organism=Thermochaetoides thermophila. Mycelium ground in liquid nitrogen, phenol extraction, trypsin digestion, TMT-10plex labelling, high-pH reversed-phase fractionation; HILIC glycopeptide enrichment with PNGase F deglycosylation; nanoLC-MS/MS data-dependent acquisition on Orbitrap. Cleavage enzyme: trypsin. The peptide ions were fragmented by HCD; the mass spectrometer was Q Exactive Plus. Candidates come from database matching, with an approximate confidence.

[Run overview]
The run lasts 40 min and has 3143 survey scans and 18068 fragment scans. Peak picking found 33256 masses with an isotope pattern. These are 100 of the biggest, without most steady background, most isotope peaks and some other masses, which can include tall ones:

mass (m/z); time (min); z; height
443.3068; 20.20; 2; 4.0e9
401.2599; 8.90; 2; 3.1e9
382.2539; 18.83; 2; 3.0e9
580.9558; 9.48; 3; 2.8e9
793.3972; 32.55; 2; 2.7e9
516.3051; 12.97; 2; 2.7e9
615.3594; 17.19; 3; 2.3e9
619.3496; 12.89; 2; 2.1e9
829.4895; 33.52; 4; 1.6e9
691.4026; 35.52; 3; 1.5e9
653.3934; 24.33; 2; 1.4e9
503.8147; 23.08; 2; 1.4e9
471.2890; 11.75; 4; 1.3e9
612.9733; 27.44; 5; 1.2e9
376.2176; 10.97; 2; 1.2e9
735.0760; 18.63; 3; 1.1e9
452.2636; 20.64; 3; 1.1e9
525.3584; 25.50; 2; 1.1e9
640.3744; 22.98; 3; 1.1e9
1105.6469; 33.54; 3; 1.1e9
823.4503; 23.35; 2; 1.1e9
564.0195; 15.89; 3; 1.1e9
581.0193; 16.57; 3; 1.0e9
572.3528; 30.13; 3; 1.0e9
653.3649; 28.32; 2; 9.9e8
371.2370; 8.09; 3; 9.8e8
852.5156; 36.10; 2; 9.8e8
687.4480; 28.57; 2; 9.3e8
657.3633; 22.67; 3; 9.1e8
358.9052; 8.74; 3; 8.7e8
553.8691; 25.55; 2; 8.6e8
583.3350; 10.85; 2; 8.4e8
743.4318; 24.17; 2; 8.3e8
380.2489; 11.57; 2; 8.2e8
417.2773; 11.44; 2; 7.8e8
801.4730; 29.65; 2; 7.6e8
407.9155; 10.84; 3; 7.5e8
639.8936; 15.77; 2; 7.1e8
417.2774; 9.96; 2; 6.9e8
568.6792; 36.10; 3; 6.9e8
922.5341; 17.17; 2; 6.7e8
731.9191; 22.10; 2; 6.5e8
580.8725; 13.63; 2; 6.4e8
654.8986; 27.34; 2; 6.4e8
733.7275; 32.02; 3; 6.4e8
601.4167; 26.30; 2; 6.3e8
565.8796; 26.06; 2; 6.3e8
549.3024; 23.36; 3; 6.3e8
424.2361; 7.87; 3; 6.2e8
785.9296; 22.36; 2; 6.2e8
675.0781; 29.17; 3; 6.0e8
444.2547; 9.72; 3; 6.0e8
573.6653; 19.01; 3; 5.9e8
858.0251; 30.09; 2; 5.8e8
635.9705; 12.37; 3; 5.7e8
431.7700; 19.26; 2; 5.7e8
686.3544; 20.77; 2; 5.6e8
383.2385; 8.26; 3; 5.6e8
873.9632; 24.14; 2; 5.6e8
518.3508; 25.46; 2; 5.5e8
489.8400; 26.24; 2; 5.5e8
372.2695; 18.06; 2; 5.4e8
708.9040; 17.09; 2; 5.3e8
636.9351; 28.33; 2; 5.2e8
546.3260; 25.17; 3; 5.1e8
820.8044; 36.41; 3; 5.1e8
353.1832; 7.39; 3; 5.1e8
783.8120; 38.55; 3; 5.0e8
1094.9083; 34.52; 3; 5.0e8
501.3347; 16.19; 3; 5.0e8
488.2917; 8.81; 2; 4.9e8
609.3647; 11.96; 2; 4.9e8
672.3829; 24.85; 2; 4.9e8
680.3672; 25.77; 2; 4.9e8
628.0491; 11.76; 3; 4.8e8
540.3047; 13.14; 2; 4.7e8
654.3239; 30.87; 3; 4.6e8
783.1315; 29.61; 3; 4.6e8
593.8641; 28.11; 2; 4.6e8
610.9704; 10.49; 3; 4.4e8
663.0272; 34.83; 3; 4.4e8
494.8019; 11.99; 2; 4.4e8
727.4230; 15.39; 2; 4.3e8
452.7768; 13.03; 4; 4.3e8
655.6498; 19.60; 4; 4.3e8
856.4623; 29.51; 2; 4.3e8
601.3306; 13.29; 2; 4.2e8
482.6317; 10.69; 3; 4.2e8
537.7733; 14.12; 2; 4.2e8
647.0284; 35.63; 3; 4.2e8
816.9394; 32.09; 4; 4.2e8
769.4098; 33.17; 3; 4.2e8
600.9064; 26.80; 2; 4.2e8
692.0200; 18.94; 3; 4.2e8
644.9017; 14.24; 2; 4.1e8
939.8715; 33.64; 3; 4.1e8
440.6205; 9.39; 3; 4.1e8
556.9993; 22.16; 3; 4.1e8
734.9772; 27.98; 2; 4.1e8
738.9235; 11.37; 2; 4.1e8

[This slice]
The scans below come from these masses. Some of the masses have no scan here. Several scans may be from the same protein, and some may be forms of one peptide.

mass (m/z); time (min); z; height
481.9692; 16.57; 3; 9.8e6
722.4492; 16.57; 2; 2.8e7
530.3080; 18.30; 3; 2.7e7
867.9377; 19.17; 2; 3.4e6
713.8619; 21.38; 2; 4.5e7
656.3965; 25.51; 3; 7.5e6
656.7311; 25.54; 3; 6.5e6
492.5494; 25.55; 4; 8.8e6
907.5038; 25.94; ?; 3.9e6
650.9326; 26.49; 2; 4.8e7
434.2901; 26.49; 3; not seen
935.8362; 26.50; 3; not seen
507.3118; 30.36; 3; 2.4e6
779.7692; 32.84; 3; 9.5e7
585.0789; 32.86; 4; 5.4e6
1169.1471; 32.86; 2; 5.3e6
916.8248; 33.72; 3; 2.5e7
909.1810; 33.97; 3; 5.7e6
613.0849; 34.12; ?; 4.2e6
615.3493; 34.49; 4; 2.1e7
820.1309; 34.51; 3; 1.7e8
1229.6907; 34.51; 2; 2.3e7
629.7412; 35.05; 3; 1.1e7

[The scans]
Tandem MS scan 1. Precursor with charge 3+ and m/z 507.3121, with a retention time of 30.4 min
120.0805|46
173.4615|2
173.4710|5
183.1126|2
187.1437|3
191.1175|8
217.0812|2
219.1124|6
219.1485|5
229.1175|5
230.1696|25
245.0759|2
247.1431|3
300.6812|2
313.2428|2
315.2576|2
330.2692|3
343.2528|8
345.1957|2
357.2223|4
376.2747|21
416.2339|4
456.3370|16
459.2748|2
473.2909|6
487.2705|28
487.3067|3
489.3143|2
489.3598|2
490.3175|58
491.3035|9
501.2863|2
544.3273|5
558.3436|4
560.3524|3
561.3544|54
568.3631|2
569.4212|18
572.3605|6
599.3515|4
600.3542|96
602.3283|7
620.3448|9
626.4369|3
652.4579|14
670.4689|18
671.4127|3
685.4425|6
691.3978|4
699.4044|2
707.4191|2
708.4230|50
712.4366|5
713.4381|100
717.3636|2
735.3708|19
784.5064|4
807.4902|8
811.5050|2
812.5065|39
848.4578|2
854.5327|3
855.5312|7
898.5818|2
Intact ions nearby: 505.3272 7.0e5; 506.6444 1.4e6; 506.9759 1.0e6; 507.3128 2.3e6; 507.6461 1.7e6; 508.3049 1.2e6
Fragment matches:
y1 376.2747
y2 490.3175
y3 561.3544
y4 708.4230
y5 807.4902
b1 345.1957
b2 416.2339
b3 487.2705
b4 600.3542
b5 713.4381
b6 812.5065
y2-NH3 473.2909
y3-NH3 544.3273
y4-NH3 691.3978
a3 459.2748
a4 572.3605
a5 685.4425
a6 784.5064
int(FA-CO) 191.1175
int(FA) 219.1124
int(VF-CO) 219.1485
int(VF) 247.1431
imm F 120.0805
whole tag 230.1696
Potential peptides: {"[TMT6plex]-DAALLVFANK[TMT6plex]": "confident"}

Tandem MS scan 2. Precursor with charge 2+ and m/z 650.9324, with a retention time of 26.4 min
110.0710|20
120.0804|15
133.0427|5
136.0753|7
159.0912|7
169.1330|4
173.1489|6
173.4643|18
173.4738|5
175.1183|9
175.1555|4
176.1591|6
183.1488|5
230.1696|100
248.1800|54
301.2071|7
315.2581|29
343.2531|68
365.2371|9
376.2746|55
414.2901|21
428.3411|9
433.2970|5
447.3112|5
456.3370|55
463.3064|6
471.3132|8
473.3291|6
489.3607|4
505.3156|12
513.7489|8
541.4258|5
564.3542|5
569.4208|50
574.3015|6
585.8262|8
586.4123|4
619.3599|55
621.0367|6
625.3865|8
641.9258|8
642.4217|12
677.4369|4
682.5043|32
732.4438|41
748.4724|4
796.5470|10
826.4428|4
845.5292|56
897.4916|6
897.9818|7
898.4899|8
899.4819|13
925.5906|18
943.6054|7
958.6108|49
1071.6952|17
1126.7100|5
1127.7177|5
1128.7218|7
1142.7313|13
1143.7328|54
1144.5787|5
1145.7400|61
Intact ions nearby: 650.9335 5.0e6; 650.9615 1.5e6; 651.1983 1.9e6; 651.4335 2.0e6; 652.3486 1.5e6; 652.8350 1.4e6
Fragment matches:
y1 376.2746
y2 505.3156
y3 619.3599
y4 732.4438
y5 845.5292
y6 958.6108
b1 343.2531
b2 456.3370
b3 569.4208
b4 682.5043
b5 796.5470
b6 925.5906
a1 315.2581
a2 428.3411
a3 541.4258
parent-H2O++ 641.9258
parent-NH3++ 642.4217
whole tag 230.1696
Potential peptides: {"[TMT6plex]-LILINEK[TMT6plex]": "confident"}

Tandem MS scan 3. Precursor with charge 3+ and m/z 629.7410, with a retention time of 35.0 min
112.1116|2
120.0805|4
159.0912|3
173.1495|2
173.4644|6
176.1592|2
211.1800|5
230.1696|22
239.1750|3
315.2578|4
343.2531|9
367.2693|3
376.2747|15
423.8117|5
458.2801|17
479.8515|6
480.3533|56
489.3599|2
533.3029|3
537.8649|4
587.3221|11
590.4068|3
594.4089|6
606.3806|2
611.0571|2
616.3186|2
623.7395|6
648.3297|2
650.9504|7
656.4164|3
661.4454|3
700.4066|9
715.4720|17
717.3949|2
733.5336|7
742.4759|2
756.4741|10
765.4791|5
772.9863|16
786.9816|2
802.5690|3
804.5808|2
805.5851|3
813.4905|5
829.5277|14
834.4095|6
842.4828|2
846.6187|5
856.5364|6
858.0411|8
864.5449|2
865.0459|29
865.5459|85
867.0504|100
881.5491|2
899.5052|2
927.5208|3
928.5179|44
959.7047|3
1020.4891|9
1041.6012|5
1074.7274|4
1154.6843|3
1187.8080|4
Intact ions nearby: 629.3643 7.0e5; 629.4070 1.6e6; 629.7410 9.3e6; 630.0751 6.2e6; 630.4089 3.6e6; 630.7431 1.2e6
Fragment matches:
y1 376.2747
y2 733.5336
y2++ 367.2693
y3 846.6187
y3++ 423.8117
y4 959.7047
y4++ 480.3533
y5 1074.7274
y5++ 537.8649
y6 1187.8080
y6++ 594.4089
y7++ 650.9504
y8++ 715.4720
y9++ 772.9863
b1 343.2531
b2 458.2801
b3 587.3221
b4 700.4066
b5 813.4905
b6 928.5179
b7 1041.6012
b8 1154.6843
b9++ 756.4741
a1 315.2578
parent-H2O+++ 623.7395
whole tag 230.1696
Potential peptides: {"[TMT6plex]-LDEILDILK[TMT6plex]K[TMT6plex]": "confident"}

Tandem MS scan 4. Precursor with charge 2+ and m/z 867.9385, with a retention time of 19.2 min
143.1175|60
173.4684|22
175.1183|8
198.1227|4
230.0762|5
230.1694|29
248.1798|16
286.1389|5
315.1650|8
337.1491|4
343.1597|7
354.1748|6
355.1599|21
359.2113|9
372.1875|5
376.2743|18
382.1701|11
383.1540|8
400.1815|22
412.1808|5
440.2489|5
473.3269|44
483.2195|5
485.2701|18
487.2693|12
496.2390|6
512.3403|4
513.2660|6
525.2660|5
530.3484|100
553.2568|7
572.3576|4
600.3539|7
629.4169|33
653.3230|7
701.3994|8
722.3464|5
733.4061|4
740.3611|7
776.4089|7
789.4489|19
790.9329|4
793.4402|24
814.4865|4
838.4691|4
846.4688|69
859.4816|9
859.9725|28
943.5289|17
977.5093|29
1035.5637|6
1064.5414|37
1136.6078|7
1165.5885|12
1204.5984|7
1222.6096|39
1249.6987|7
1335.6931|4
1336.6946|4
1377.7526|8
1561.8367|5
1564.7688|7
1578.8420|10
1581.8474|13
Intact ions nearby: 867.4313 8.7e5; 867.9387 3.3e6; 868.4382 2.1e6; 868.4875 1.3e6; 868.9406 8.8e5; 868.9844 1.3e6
Fragment matches: nothing assigned
Potential peptides: unassigned

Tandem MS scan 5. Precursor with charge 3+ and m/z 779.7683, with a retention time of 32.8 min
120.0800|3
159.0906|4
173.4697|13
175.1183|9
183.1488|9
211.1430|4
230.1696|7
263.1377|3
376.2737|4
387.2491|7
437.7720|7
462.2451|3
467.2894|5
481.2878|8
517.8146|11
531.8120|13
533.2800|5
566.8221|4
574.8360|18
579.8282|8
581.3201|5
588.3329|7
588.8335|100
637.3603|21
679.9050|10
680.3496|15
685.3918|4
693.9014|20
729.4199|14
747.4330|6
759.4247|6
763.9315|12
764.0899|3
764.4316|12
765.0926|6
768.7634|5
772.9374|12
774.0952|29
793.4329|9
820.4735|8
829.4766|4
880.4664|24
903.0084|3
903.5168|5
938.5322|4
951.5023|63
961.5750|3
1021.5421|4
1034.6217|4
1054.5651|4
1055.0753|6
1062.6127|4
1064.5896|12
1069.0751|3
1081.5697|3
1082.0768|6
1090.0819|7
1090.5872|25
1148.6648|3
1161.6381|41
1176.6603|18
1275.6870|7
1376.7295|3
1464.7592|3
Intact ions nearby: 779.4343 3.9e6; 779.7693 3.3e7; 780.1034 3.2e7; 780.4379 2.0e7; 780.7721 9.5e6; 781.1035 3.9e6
Fragment matches:
y1 175.1183
y3 462.2451
y4 533.2800
y5 680.3496
y6 793.4329
y7 880.4664
y8 951.5023
y9 1064.5896
y10 1161.6381
y10++ 581.3201
y11 1275.6870
y12 1376.7295
b3++ 387.2491
b4++ 437.7720
b5 961.5750
b5++ 481.2878
b6 1062.6127
b6++ 531.8120
b7 1176.6603
b7++ 588.8335
b8++ 637.3603
b9++ 693.9014
b10++ 729.4199
b11++ 772.9374
b12++ 829.4766
b13++ 903.0084
b14++ 938.5322
b7-H2O++ 579.8282
b9-NH3++ 685.3918
b11-H2O++ 763.9315
b12-H2O++ 820.4735
a6 1034.6217
a7 1148.6648
parent-NH3+++ 774.0952
int(PI-CO) 183.1488
int(PI) 211.1430
imm F 120.0800
imm W 159.0906
whole tag 230.1696
b11-H2O++ 13C 764.4316
b13++ 13C 903.5168
Potential peptides: {"[TMT6plex]-GK[TMT6plex]ETSTNPIASIFAWTR": "confident"}

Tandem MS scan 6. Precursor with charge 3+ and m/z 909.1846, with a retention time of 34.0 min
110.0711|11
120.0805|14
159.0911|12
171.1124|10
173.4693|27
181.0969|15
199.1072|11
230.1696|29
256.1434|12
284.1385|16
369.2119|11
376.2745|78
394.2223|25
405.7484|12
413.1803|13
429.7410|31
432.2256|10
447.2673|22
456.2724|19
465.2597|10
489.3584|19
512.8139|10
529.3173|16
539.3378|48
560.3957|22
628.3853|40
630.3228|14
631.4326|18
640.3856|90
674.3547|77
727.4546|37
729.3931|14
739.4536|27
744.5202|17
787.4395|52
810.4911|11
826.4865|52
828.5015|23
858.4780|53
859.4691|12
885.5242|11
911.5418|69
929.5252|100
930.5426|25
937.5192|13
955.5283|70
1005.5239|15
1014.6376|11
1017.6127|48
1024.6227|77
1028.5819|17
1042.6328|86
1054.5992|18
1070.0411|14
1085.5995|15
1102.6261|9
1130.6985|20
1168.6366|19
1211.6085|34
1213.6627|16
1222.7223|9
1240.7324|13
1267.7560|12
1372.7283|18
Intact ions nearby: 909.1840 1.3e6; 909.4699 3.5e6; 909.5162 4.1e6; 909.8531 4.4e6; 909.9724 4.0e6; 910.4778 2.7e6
Fragment matches:
y1 376.2745
y2 539.3378
y3 640.3856
y4 739.4536
y5 826.4865
y6 955.5283
y7 1054.5992
y8 1168.6366
y10 1372.7283
b3 529.3173
b4 628.3853
b5 727.4546
b6 828.5015
b8 1042.6328
b10 1240.7324
y6-H2O 937.5192
b6-H2O 810.4911
b7-H2O 911.5418
b8-H2O 1024.6227
b10-H2O 1222.7223
a8 1014.6376
int(IG) 171.1124
int(PT-H2O) 181.0969
int(PT) 199.1072
int(PTIG) 369.2119
int(IGFN) 432.2256
int(PTIGFN) 630.3228
imm F 120.0805
whole tag 230.1696
Potential peptides: {"[TMT6plex]-IGEVVTTIPTIGFNVESVTYK[TMT6plex]": "confident"}

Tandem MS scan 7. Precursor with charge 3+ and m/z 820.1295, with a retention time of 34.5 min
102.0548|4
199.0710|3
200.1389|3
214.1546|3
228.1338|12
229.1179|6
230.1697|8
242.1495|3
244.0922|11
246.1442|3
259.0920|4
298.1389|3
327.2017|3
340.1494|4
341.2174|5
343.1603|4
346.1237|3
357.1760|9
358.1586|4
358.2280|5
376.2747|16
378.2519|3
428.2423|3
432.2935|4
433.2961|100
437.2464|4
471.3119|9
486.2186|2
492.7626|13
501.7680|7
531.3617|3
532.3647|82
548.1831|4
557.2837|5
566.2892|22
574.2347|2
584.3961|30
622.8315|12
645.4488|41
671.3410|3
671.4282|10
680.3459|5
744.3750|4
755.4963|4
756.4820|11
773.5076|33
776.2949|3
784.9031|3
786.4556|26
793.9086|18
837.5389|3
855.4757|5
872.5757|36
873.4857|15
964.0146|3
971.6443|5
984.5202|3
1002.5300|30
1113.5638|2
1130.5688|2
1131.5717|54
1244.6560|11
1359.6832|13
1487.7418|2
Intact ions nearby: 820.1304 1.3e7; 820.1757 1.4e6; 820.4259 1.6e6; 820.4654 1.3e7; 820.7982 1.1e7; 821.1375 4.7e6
Fragment matches:
y1 376.2747
y2 433.2961
y3 532.3647
y4 645.4488
y5 773.5076
y6 872.5757
y7 971.6443
b1 358.2280
b2 471.3119
b3 584.3961
b4 671.4282
b5 786.4556
b6 873.4857
b7 1002.5300
b8 1131.5717
b9 1244.6560
b10 1359.6832
b11 1487.7418
y5-NH3 756.4820
b6-H2O 855.4757
b7-H2O 984.5202
b8-H2O 1113.5638
int(QV-CO) 200.1389
int(QL-CO) 214.1546
int(QV) 228.1338
int(LD) 229.1179
int(QL) 242.1495
int(DQ) 244.0922
int(EE) 259.0920
int(QVV) 327.2017
int(ELD-H2O) 340.1494
int(VQL) 341.2174
int(DQV) 343.1603
int(SEE) 346.1237
int(LDQ) 357.1760
int(ELD) 358.1586
int(ELDQ) 486.2186
imm E 102.0548
whole tag 230.1697
Potential peptides: {"[TMT6plex]-QLLSDSEELDQVVQLVGK[TMT6plex]": "confident"}

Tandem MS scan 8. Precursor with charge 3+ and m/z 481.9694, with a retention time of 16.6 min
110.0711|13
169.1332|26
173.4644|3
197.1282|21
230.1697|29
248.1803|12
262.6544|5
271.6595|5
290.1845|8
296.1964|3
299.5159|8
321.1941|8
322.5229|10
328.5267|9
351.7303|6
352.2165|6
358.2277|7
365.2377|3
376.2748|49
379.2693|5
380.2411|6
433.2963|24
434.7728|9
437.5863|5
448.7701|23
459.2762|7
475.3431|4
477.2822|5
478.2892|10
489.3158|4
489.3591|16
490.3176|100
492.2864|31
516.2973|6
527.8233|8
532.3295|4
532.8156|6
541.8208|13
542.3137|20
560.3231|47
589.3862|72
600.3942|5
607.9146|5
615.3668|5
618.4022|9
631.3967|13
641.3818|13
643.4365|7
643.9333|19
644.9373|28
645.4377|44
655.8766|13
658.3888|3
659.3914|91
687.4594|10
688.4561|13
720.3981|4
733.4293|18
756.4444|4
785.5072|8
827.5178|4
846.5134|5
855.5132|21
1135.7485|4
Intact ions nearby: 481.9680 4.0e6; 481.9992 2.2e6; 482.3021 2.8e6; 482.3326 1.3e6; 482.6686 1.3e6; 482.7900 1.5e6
Fragment matches:
y1 376.2748
y2 433.2963
y3 490.3176
y4 589.3862
y5 688.4561
y6 785.5072
b1 358.2277
b2 459.2762
b3 560.3231
b4 659.3914
b5 756.4444
b6 855.5132
b3-H2O 542.3137
b4-H2O 641.3818
a3 532.3295
a4 631.3967
a6 827.5178
int(VP-CO) 169.1332
int(VP) 197.1282
int(VPV) 296.1964
whole tag 230.1697
Potential peptides: {"[TMT6plex]-QTTVPVVGGK[TMT6plex]": "confident"}

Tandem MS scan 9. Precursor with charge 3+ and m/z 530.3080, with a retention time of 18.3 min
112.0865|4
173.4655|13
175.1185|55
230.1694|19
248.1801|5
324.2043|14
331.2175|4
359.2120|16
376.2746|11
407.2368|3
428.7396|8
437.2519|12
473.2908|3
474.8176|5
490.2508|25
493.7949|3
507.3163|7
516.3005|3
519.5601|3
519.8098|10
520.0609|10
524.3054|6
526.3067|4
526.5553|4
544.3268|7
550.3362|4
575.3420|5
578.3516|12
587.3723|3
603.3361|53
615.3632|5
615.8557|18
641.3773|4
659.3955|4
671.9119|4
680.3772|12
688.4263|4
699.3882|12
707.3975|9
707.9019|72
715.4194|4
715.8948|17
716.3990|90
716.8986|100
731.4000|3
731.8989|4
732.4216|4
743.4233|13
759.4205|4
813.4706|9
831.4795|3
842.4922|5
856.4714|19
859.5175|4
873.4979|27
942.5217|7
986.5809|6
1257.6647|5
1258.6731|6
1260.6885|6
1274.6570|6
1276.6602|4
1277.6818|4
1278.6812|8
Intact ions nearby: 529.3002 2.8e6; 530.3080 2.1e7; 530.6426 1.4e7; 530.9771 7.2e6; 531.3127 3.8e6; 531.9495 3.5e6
Fragment matches:
y1 175.1185
y3++ 324.2043
y5 873.4979
y5++ 437.2519
y6 986.5809
y6++ 493.7949
y7++ 550.3362
y8++ 615.8557
b1 359.2120
b2 490.2508
b3 603.3361
b5 813.4706
b6 942.5217
b8++ 707.9019
y4-NH3 759.4205
y5-NH3 856.4714
y5-NH3++ 428.7396
b8-NH3++ 699.3882
a1 331.2175
a3 575.3420
parent-H2O+++ 524.3054
int(K[TMT6plex]D) 473.2908
imm R-NH3 112.0865
whole tag 230.1694
Potential peptides: {"[TMT6plex]-EMLLPEK[TMT6plex]DR": "confident"}

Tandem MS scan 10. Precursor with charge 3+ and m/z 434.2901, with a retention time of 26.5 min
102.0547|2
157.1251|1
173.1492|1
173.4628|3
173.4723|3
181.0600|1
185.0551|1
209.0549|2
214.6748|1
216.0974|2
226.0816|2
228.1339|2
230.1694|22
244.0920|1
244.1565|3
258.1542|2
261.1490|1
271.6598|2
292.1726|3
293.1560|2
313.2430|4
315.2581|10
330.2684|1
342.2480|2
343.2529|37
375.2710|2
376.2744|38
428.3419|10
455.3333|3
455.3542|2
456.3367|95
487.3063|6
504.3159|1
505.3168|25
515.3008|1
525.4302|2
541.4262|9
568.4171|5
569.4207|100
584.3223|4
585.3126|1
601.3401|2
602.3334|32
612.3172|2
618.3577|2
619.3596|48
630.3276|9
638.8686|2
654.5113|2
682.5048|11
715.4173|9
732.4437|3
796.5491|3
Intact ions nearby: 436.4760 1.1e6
The same neutral mass as scan 2, in a different charge state and at about the same time. Recurring here: that scan's b2, b3, b4, b5, y1, y2, y3 and y4.
Fragment matches:
y1 376.2744
y2 505.3168
y3 619.3596
y4 732.4437
b1 343.2529
b2 456.3367
b3 569.4207
b4 682.5048
b5 796.5491
y2-H2O 487.3063
y2-H2O++ 244.1565
y3-NH3 602.3334
y4-NH3 715.4173
a1 315.2581
a2 428.3419
a3 541.4262
a4 654.5113
int(NE-CO) 216.0974
int(NE-H2O) 226.0816
int(IN) 228.1339
int(NE) 244.0920
imm E 102.0547
whole tag 230.1694
Potential peptides: {"[TMT6plex]-LILINEK[TMT6plex]": "confident"}

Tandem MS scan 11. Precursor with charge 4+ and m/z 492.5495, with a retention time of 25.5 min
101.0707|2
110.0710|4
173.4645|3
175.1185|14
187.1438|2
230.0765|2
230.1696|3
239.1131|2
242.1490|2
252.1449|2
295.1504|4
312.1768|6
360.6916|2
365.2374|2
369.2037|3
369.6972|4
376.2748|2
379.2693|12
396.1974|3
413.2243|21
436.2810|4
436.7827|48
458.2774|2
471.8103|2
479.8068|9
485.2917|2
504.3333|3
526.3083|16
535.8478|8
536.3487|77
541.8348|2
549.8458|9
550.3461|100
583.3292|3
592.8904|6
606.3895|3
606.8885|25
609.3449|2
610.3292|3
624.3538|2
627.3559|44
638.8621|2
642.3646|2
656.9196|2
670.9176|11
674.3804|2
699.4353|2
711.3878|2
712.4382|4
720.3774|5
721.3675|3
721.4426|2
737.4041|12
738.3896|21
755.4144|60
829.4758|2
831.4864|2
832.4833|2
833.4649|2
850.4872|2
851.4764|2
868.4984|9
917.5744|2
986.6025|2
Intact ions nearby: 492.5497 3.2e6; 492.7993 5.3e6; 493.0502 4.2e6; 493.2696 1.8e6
Fragment matches:
y1 175.1185
y2 312.1768
y3 413.2243
y4 526.3083
y5 627.3559
y6 755.4144
y7 868.4984
b3++ 379.2693
b4++ 436.7827
b5 986.6025
b6++ 550.3461
b7++ 606.8885
b8++ 670.9176
b9++ 721.4426
y2-NH3 295.1504
y3-NH3 396.1974
y5-H2O 609.3449
y5-NH3 610.3292
y6-H2O 737.4041
y6-NH3 738.3896
y6-H2O++ 369.2037
y6-NH3++ 369.6972
y7-H2O 850.4872
y7-NH3 851.4764
y12-NH3++ 832.4833
b5-NH3++ 485.2917
b6-NH3++ 541.8348
b9-H2O++ 712.4382
int(DN) 230.0765
int(TH) 239.1131
int(IQ) 242.1490
imm Q 101.0707
imm H 110.0710
whole tag 230.1696
Potential peptides: {"[TMT6plex]-GLK[TMT6plex]DNIIQTLTHR": "confident"}

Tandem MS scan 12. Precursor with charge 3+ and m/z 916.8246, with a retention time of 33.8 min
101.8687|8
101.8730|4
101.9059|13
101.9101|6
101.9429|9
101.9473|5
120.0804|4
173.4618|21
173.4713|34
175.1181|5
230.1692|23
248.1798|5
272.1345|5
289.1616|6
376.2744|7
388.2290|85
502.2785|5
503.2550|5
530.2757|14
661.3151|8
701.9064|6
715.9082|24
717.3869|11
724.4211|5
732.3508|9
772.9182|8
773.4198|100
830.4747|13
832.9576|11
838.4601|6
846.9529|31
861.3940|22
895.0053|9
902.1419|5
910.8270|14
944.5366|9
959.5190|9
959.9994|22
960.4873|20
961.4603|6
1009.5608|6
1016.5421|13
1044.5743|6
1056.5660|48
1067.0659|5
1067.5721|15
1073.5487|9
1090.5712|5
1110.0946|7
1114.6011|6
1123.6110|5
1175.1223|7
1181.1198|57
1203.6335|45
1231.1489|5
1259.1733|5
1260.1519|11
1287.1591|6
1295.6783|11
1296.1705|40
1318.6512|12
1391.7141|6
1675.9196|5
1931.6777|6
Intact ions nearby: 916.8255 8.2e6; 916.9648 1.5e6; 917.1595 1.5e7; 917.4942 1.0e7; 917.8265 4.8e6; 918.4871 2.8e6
Fragment matches:
y1 175.1181
y3 289.1616
y4 388.2290
y5 503.2550
y7 717.3869
y8 830.4747
y9 959.5190
y10 1056.5660
y11 1203.6335
y12 1318.6512
y13 1675.9196
y13++ 838.4601
y14++ 895.0053
y15++ 944.5366
y17++ 1044.5743
y18++ 1110.0946
b3 530.2757
b4 661.3151
b5 732.3508
b6 861.3940
b8 1073.5487
b9++ 715.9082
b10++ 773.4198
b11++ 846.9529
b13++ 959.9994
b14++ 1016.5421
b15++ 1067.0659
b16++ 1123.6110
b17++ 1181.1198
b19++ 1259.1733
y3-NH3 272.1345
b16-H2O++ 1114.6011
a3 502.2785
parent-H2O+++ 910.8270
imm F 120.0804
whole tag 230.1692
Potential peptides: {"[TMT6plex]-GNEMAEVLK[TMT6plex]DFPELTIDVGGR": "confident"}

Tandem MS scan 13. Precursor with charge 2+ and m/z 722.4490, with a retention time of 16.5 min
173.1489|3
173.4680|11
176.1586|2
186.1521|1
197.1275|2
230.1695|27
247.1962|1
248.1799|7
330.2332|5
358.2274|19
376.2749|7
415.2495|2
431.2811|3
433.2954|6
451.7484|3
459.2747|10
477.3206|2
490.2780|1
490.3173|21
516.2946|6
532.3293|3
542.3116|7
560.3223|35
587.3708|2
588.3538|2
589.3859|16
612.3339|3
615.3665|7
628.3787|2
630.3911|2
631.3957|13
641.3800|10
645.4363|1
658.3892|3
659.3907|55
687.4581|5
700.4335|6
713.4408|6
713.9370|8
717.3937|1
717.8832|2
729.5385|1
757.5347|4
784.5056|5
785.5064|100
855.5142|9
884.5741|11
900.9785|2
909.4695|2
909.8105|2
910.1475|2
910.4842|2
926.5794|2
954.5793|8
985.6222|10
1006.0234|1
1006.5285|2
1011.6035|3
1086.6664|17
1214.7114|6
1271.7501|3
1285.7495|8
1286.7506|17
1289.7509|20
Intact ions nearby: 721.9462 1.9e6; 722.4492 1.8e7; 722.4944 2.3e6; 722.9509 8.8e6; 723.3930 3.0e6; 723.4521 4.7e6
Same neutral mass as scan 8, in a different charge state and at about the same time. The peaks in common include scan 8's b3, b4, b6, y1, y2, y3, y4 and y6.
Fragment matches:
y1 376.2749
y2 433.2954
y3 490.3173
y4 589.3859
y6 785.5064
y7 884.5741
y8 985.6222
y9 1086.6664
b1 358.2274
b2 459.2747
b3 560.3223
b4 659.3907
b6 855.5142
b7 954.5793
b8 1011.6035
b3-H2O 542.3116
b4-H2O 641.3800
a1 330.2332
a2 431.2811
a3 532.3293
a4 631.3957
a7 926.5794
parent-H2O++ 713.4408
parent-NH3++ 713.9370
int(VP) 197.1275
whole tag 230.1695
Potential peptides: {"[TMT6plex]-QTTVPVVGGK[TMT6plex]": "confident"}

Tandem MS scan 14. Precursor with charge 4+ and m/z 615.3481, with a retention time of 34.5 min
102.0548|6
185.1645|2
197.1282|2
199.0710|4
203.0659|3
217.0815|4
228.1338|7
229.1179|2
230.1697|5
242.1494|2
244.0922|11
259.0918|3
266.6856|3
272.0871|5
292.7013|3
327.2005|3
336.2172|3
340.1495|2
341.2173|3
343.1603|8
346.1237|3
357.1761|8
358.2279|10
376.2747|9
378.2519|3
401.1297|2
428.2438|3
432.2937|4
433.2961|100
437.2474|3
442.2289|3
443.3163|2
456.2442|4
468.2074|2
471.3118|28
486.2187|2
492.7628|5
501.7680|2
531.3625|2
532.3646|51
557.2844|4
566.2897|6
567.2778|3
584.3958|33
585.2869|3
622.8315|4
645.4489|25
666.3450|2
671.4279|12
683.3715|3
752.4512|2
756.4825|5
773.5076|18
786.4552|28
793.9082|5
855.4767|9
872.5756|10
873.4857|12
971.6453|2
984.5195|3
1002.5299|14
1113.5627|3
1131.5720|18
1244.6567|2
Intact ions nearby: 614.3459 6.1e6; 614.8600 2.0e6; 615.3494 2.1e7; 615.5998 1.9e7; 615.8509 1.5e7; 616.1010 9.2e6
The same neutral mass as scan 7, in a different charge state and at about the same time. Shared peaks include that scan's b9, y1, y2, y3, y4, y5, y6 and y7.
Fragment matches:
y1 376.2747
y2 433.2961
y3 532.3646
y3++ 266.6856
y4 645.4489
y5 773.5076
y6 872.5756
y7 971.6453
b1 358.2279
b2 471.3118
b3 584.3958
b4 671.4279
b5 786.4552
b6 873.4857
b7 1002.5299
b8 1131.5720
b9 1244.6567
y5-NH3 756.4825
b6-H2O 855.4767
b7-H2O 984.5195
b8-H2O 1113.5627
a2 443.3163
int(SE-H2O) 199.0710
int(SD) 203.0659
int(SE) 217.0815
int(QV) 228.1338
int(LD) 229.1179
int(QL) 242.1494
int(DQ) 244.0922
int(EE) 259.0918
int(QVV) 327.2005
int(VQL) 341.2173
int(DQV) 343.1603
int(SEE) 346.1237
int(LDQ) 357.1761
int(DQVV) 442.2289
int(LDQV) 456.2442
int(ELDQ) 486.2187
imm E 102.0548
whole tag 230.1697
Potential peptides: {"[TMT6plex]-QLLSDSEELDQVVQLVGK[TMT6plex]": "confident"}

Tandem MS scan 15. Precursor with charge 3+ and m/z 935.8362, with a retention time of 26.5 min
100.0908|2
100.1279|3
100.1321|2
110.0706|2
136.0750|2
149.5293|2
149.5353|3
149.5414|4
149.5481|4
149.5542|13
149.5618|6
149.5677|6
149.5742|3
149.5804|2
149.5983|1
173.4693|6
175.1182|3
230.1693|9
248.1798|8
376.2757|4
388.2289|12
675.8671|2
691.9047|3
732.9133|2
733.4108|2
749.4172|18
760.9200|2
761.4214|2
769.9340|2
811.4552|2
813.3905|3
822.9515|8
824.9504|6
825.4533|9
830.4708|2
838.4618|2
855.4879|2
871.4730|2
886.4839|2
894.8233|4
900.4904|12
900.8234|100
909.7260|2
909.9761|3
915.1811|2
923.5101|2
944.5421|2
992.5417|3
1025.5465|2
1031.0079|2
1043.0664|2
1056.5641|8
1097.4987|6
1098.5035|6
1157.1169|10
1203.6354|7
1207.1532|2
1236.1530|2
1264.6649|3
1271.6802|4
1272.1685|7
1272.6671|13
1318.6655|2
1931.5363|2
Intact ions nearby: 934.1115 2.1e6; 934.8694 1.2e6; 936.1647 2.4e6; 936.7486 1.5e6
Fragment matches:
y1 175.1182
y4 388.2289
y8 830.4708
y10 1056.5641
y11 1203.6354
y12 1318.6655
y13++ 838.4618
y15++ 944.5421
y14-NH3++ 886.4839
whole tag 230.1693
Potential peptides: {"[TMT6plex]-GNEM[Carbamidomethyl]AEVLK[TMT6plex]DFPELTIDVGGR": "unlikely", "[TMT6plex]-GNE[Carbamidomethyl]MAEVLK[TMT6plex]DFPELTIDVGGR": "unlikely", "[TMT6plex]-GNEMAE[Carbamidomethyl]VLK[TMT6plex]DFPELTIDVGGR": "unlikely"}
Positional isomers that this scan does not fully resolve.

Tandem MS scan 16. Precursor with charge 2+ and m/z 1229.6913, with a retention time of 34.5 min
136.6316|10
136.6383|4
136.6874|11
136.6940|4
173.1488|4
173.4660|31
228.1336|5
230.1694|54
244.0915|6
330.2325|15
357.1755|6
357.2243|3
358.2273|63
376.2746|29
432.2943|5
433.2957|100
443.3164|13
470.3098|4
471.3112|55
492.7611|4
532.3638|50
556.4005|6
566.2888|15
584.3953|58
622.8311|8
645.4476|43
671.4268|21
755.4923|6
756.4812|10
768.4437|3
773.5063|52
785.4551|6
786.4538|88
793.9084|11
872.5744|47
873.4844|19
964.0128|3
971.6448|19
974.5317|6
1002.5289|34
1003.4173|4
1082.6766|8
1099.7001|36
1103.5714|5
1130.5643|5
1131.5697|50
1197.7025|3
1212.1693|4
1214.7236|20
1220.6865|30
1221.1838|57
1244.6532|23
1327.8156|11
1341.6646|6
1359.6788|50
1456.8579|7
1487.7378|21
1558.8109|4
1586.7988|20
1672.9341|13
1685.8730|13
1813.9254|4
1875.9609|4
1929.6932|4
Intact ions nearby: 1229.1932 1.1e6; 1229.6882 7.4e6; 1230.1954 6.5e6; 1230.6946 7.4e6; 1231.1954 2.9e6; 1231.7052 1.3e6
Same neutral mass as scan 7, in a different charge state and at about the same time. Shared peaks include that scan's b11, y1, y2, y3, y4, y5, y6 and y7.
Fragment matches:
y1 376.2746
y2 433.2957
y3 532.3638
y4 645.4476
y5 773.5063
y6 872.5744
y7 971.6448
y8 1099.7001
y9 1214.7236
y10 1327.8156
y11 1456.8579
y13 1672.9341
b1 358.2273
b2 471.3112
b3 584.3953
b4 671.4268
b5 786.4538
b6 873.4844
b7 1002.5289
b8 1131.5697
b9 1244.6532
b10 1359.6788
b11 1487.7378
b12 1586.7988
b13 1685.8730
b14 1813.9254
y5-NH3 756.4812
y8-NH3 1082.6766
y9-NH3 1197.7025
b5-H2O 768.4437
b10-H2O 1341.6646
a1 330.2325
a2 443.3164
a3 556.4005
a7 974.5317
a8 1103.5714
a12 1558.8109
parent-H2O++ 1220.6865
parent-NH3++ 1221.1838
int(QV) 228.1336
int(DQ) 244.0915
int(LDQ) 357.1755
whole tag 230.1694
Potential peptides: {"[TMT6plex]-QLLSDSEELDQVVQLVGK[TMT6plex]": "confident"}

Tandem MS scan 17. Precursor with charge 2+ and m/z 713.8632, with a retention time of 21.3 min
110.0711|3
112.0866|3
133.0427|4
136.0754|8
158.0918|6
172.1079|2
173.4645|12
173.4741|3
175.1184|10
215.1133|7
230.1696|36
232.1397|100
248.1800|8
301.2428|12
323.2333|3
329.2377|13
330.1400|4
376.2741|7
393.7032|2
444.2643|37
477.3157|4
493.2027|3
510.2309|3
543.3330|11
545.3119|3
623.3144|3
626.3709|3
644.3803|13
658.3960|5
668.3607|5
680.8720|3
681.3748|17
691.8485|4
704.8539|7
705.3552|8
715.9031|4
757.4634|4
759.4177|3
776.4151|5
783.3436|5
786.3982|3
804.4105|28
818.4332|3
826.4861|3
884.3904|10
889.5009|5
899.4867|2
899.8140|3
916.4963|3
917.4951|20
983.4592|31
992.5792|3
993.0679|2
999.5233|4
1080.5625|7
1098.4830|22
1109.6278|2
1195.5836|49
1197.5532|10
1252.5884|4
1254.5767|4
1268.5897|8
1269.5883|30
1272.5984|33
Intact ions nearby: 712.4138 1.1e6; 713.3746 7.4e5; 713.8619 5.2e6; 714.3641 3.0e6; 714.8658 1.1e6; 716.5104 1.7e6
Fragment matches:
y1 175.1184
y2 232.1397
y4 510.2309
y5 623.3144
y6 783.3436
y7 884.3904
y8 983.4592
y9 1098.4830
b1 329.2377
b2 444.2643
b3 543.3330
b4 644.3803
b5 804.4105
b6 917.4951
b7 1080.5625
b8 1195.5836
y1-NH3 158.0918
y2-NH3 215.1133
y3-NH3 330.1400
y4-NH3 493.2027
b4-H2O 626.3709
b5-H2O 786.3982
b6-H2O 899.4867
a1 301.2428
a5 776.4151
a6 889.5009
parent-H2O++ 704.8539
parent-NH3++ 705.3552
imm R-NH3 112.0866
imm C(cam) 133.0427
imm Y 136.0754
whole tag 230.1696
Potential peptides: {"[TMT6plex]-VDVTC[Carbamidomethyl]IYDGR": "confident"}

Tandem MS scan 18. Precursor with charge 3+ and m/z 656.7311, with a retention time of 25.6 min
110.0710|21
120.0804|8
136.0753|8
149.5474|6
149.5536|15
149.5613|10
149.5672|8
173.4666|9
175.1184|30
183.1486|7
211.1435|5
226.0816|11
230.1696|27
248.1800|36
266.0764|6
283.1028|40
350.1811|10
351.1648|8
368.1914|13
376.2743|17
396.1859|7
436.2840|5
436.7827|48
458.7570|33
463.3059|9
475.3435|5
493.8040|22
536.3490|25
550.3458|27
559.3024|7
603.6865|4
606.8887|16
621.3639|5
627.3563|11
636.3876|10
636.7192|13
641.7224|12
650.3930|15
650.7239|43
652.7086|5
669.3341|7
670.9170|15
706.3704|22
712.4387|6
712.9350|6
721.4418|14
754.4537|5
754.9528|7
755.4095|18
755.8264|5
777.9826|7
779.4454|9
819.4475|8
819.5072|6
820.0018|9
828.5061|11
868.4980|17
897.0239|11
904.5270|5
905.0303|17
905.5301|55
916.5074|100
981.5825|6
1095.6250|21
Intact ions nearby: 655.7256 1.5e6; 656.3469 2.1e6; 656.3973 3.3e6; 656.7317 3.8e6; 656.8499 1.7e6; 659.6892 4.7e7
Fragment matches:
y1 175.1184
y5 627.3563
y6 755.4095
y7 868.4980
y8 981.5825
y9 1095.6250
b4++ 436.7827
b5++ 493.8040
b6++ 550.3458
b7++ 606.8887
b8++ 670.9170
b9++ 721.4418
b10++ 777.9826
b11++ 828.5061
b9-H2O++ 712.4387
b11-H2O++ 819.5072
parent-H2O+++ 650.3930
parent-NH3+++ 650.7239
imm H 110.0710
whole tag 230.1696
b9-H2O++ 13C 712.9350
b11-H2O++ 13C 820.0018
Potential peptides: {"[TMT6plex]-GLK[TMT6plex]DNIIQTLTHR as its M+1 isotope": "confident"}

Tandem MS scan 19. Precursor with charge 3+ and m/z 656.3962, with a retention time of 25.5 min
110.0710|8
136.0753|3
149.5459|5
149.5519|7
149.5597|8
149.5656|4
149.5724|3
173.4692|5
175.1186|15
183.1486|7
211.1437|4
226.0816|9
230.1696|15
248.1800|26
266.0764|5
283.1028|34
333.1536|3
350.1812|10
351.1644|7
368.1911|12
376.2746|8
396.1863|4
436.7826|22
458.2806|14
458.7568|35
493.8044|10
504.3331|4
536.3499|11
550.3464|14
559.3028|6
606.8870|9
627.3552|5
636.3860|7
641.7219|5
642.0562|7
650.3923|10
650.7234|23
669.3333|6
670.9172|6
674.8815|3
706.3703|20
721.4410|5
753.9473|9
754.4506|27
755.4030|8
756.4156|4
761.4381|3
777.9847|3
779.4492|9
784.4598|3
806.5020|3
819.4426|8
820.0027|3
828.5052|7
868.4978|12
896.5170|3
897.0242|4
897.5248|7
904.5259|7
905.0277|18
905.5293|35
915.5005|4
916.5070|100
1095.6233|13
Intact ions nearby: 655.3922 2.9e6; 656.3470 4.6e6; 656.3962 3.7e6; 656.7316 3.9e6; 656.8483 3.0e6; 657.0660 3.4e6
Same neutral mass as scan 11, in a different charge state and at about the same time. Recurring here: that scan's b4++, b6++, b7++, b8++, b9++, y1, y5 and y7.
Fragment matches:
y1 175.1186
y5 627.3552
y7 868.4978
y9 1095.6233
y11++ 784.4598
b4++ 436.7826
b5++ 493.8044
b6++ 550.3464
b7++ 606.8870
b8++ 670.9172
b9++ 721.4410
b10++ 777.9847
b11++ 828.5052
parent-H2O+++ 650.3923
parent-NH3+++ 650.7234
imm H 110.0710
whole tag 230.1696
Potential peptides: {"[TMT6plex]-GLK[TMT6plex]DNIIQTLTHR": "confident"}

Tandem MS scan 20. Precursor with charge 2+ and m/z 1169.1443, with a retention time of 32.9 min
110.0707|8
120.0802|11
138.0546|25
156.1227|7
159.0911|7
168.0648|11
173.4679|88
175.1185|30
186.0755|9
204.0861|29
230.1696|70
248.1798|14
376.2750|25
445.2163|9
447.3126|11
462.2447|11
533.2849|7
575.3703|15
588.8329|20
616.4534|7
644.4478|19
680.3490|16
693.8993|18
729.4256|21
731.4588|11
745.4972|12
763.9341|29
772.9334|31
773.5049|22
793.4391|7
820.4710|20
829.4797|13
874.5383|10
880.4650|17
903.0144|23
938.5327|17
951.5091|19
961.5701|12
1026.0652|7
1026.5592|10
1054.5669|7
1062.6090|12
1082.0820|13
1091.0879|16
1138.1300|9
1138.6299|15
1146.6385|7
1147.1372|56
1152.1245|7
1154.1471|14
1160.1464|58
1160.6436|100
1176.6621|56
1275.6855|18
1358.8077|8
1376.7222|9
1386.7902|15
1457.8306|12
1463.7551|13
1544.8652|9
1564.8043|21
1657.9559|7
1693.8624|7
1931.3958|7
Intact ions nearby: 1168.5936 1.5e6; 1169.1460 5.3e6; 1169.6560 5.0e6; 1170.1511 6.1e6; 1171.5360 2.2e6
Same neutral mass as scan 5, at another charge and at about the same time. Recurring here: that scan's y3, y4, y5, y6, y7, y8, y11 and y12.
Fragment matches:
y1 175.1185
y3 462.2447
y4 533.2849
y5 680.3490
y6 793.4391
y7 880.4650
y8 951.5091
y11 1275.6855
y12 1376.7222
y13 1463.7551
y14 1564.8043
y15 1693.8624
y16++ 1026.0652
b2 644.4478
b3 773.5049
b4 874.5383
b5 961.5701
b6 1062.6090
b7 1176.6621
b9 1386.7902
b9++ 693.8993
b10 1457.8306
b10++ 729.4256
b11 1544.8652
b11++ 772.9334
b12 1657.9559
b12++ 829.4797
b13++ 903.0144
b14++ 938.5327
b16++ 1082.0820
y3-NH3 445.2163
b11-H2O++ 763.9341
b12-H2O++ 820.4710
a2 616.4534
a3 745.4972
a9 1358.8077
parent-H2O++ 1160.1464
parent-NH3++ 1160.6436
imm F 120.0802
imm W 159.0911
whole tag 230.1696
y16++ 13C 1026.5592
Potential peptides: {"[TMT6plex]-GK[TMT6plex]ETSTNPIASIFAWTR": "confident"}

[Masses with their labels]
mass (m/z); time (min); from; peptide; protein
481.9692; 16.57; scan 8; [TMT6plex]-QTTVPVVGGK[TMT6plex]; proline--tRNA ligase (G0S7A3)
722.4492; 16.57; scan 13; [TMT6plex]-QTTVPVVGGK[TMT6plex]; proline--tRNA ligase (G0S7A3)
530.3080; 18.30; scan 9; [TMT6plex]-EMLLPEK[TMT6plex]DR; ATP-dependent 6-phosphofructokinase (G0S1R4)
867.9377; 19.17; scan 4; unknown; -
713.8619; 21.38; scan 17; [TMT6plex]-VDVTC[Carbamidomethyl]IYDGR; Putative chromatin structure remodeling complex protein (G0S882)
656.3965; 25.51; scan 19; [TMT6plex]-GLK[TMT6plex]DNIIQTLTHR; Putative chromatin structure remodeling complex protein (G0S882)
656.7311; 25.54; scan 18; [TMT6plex]-GLK[TMT6plex]DNIIQTLTHR as its M+1 isotope; Putative chromatin structure remodeling complex protein (G0S882)
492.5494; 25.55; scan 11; [TMT6plex]-GLK[TMT6plex]DNIIQTLTHR; Putative chromatin structure remodeling complex protein (G0S882)
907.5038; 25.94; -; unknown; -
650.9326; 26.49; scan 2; [TMT6plex]-LILINEK[TMT6plex]; ATP-dependent 6-phosphofructokinase (G0S1R4)
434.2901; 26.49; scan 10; [TMT6plex]-LILINEK[TMT6plex]; ATP-dependent 6-phosphofructokinase (G0S1R4)
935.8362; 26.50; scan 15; [TMT6plex]-GNEM[Carbamidomethyl]AEVLK[TMT6plex]DFPELTIDVGGR (only a guess); V-type proton ATPase catalytic subunit A (G0S792), if the peptide is right
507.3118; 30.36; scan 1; [TMT6plex]-DAALLVFANK[TMT6plex]; Putative ADP-ribosylation factor (G0S6W6)
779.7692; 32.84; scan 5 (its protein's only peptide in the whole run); [TMT6plex]-GK[TMT6plex]ETSTNPIASIFAWTR; Isocitrate dehydrogenase [NADP] (G0S9K2) (rests on one peptide)
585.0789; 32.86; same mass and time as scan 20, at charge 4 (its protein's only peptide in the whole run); [TMT6plex]-GK[TMT6plex]ETSTNPIASIFAWTR; Isocitrate dehydrogenase [NADP] (G0S9K2) (rests on one peptide)
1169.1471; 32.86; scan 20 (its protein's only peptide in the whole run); [TMT6plex]-GK[TMT6plex]ETSTNPIASIFAWTR; Isocitrate dehydrogenase [NADP] (G0S9K2) (rests on one peptide)
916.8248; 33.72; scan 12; [TMT6plex]-GNEMAEVLK[TMT6plex]DFPELTIDVGGR; V-type proton ATPase catalytic subunit A (G0S792)
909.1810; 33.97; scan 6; [TMT6plex]-IGEVVTTIPTIGFNVESVTYK[TMT6plex]; Putative ADP-ribosylation factor (G0S6W6)
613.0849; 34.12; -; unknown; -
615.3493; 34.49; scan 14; [TMT6plex]-QLLSDSEELDQVVQLVGK[TMT6plex]; V-type proton ATPase catalytic subunit A (G0S792)
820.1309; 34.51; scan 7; [TMT6plex]-QLLSDSEELDQVVQLVGK[TMT6plex]; V-type proton ATPase catalytic subunit A (G0S792)
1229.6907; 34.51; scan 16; [TMT6plex]-QLLSDSEELDQVVQLVGK[TMT6plex]; V-type proton ATPase catalytic subunit A (G0S792)
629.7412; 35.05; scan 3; [TMT6plex]-LDEILDILK[TMT6plex]K[TMT6plex]; proline--tRNA ligase (G0S7A3)

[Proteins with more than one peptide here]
- Scans 1 and 6: 2 peptides of Putative ADP-ribosylation factor (CTHT_0027120, G0S6W6, Chaetomium thermophilum). These scans cover residues 39-59 and 118-127 of its 180 residues.
- Scans 2, 9 and 10: 2 peptides of ATP-dependent 6-phosphofructokinase (CTHT_0014530, G0S1R4, Chaetomium thermophilum). These scans cover residues 538-546 and 782-788 of its 936 residues.
- Scans 3, 8 and 13: 2 peptides of proline--tRNA ligase (CTHT_0036140, G0S7A3, Chaetomium thermophilum). These scans cover residues 23-32 and 352-361 of its 546 residues.
- Scans 7, 12, 14 and 16: 2 peptides of V-type proton ATPase catalytic subunit A (CTHT_0027860, G0S792, Chaetomium thermophilum). These scans cover residues 479-499 and 679-696 of its 809 residues. Scan 15 may belong here too.
- Scans 11, 17, 18 and 19: 2 peptides of Putative chromatin structure remodeling complex protein (CTHT_0037900, G0S882, Chaetomium thermophilum). These scans cover residues 180-189 and 543-555 of its 819 residues.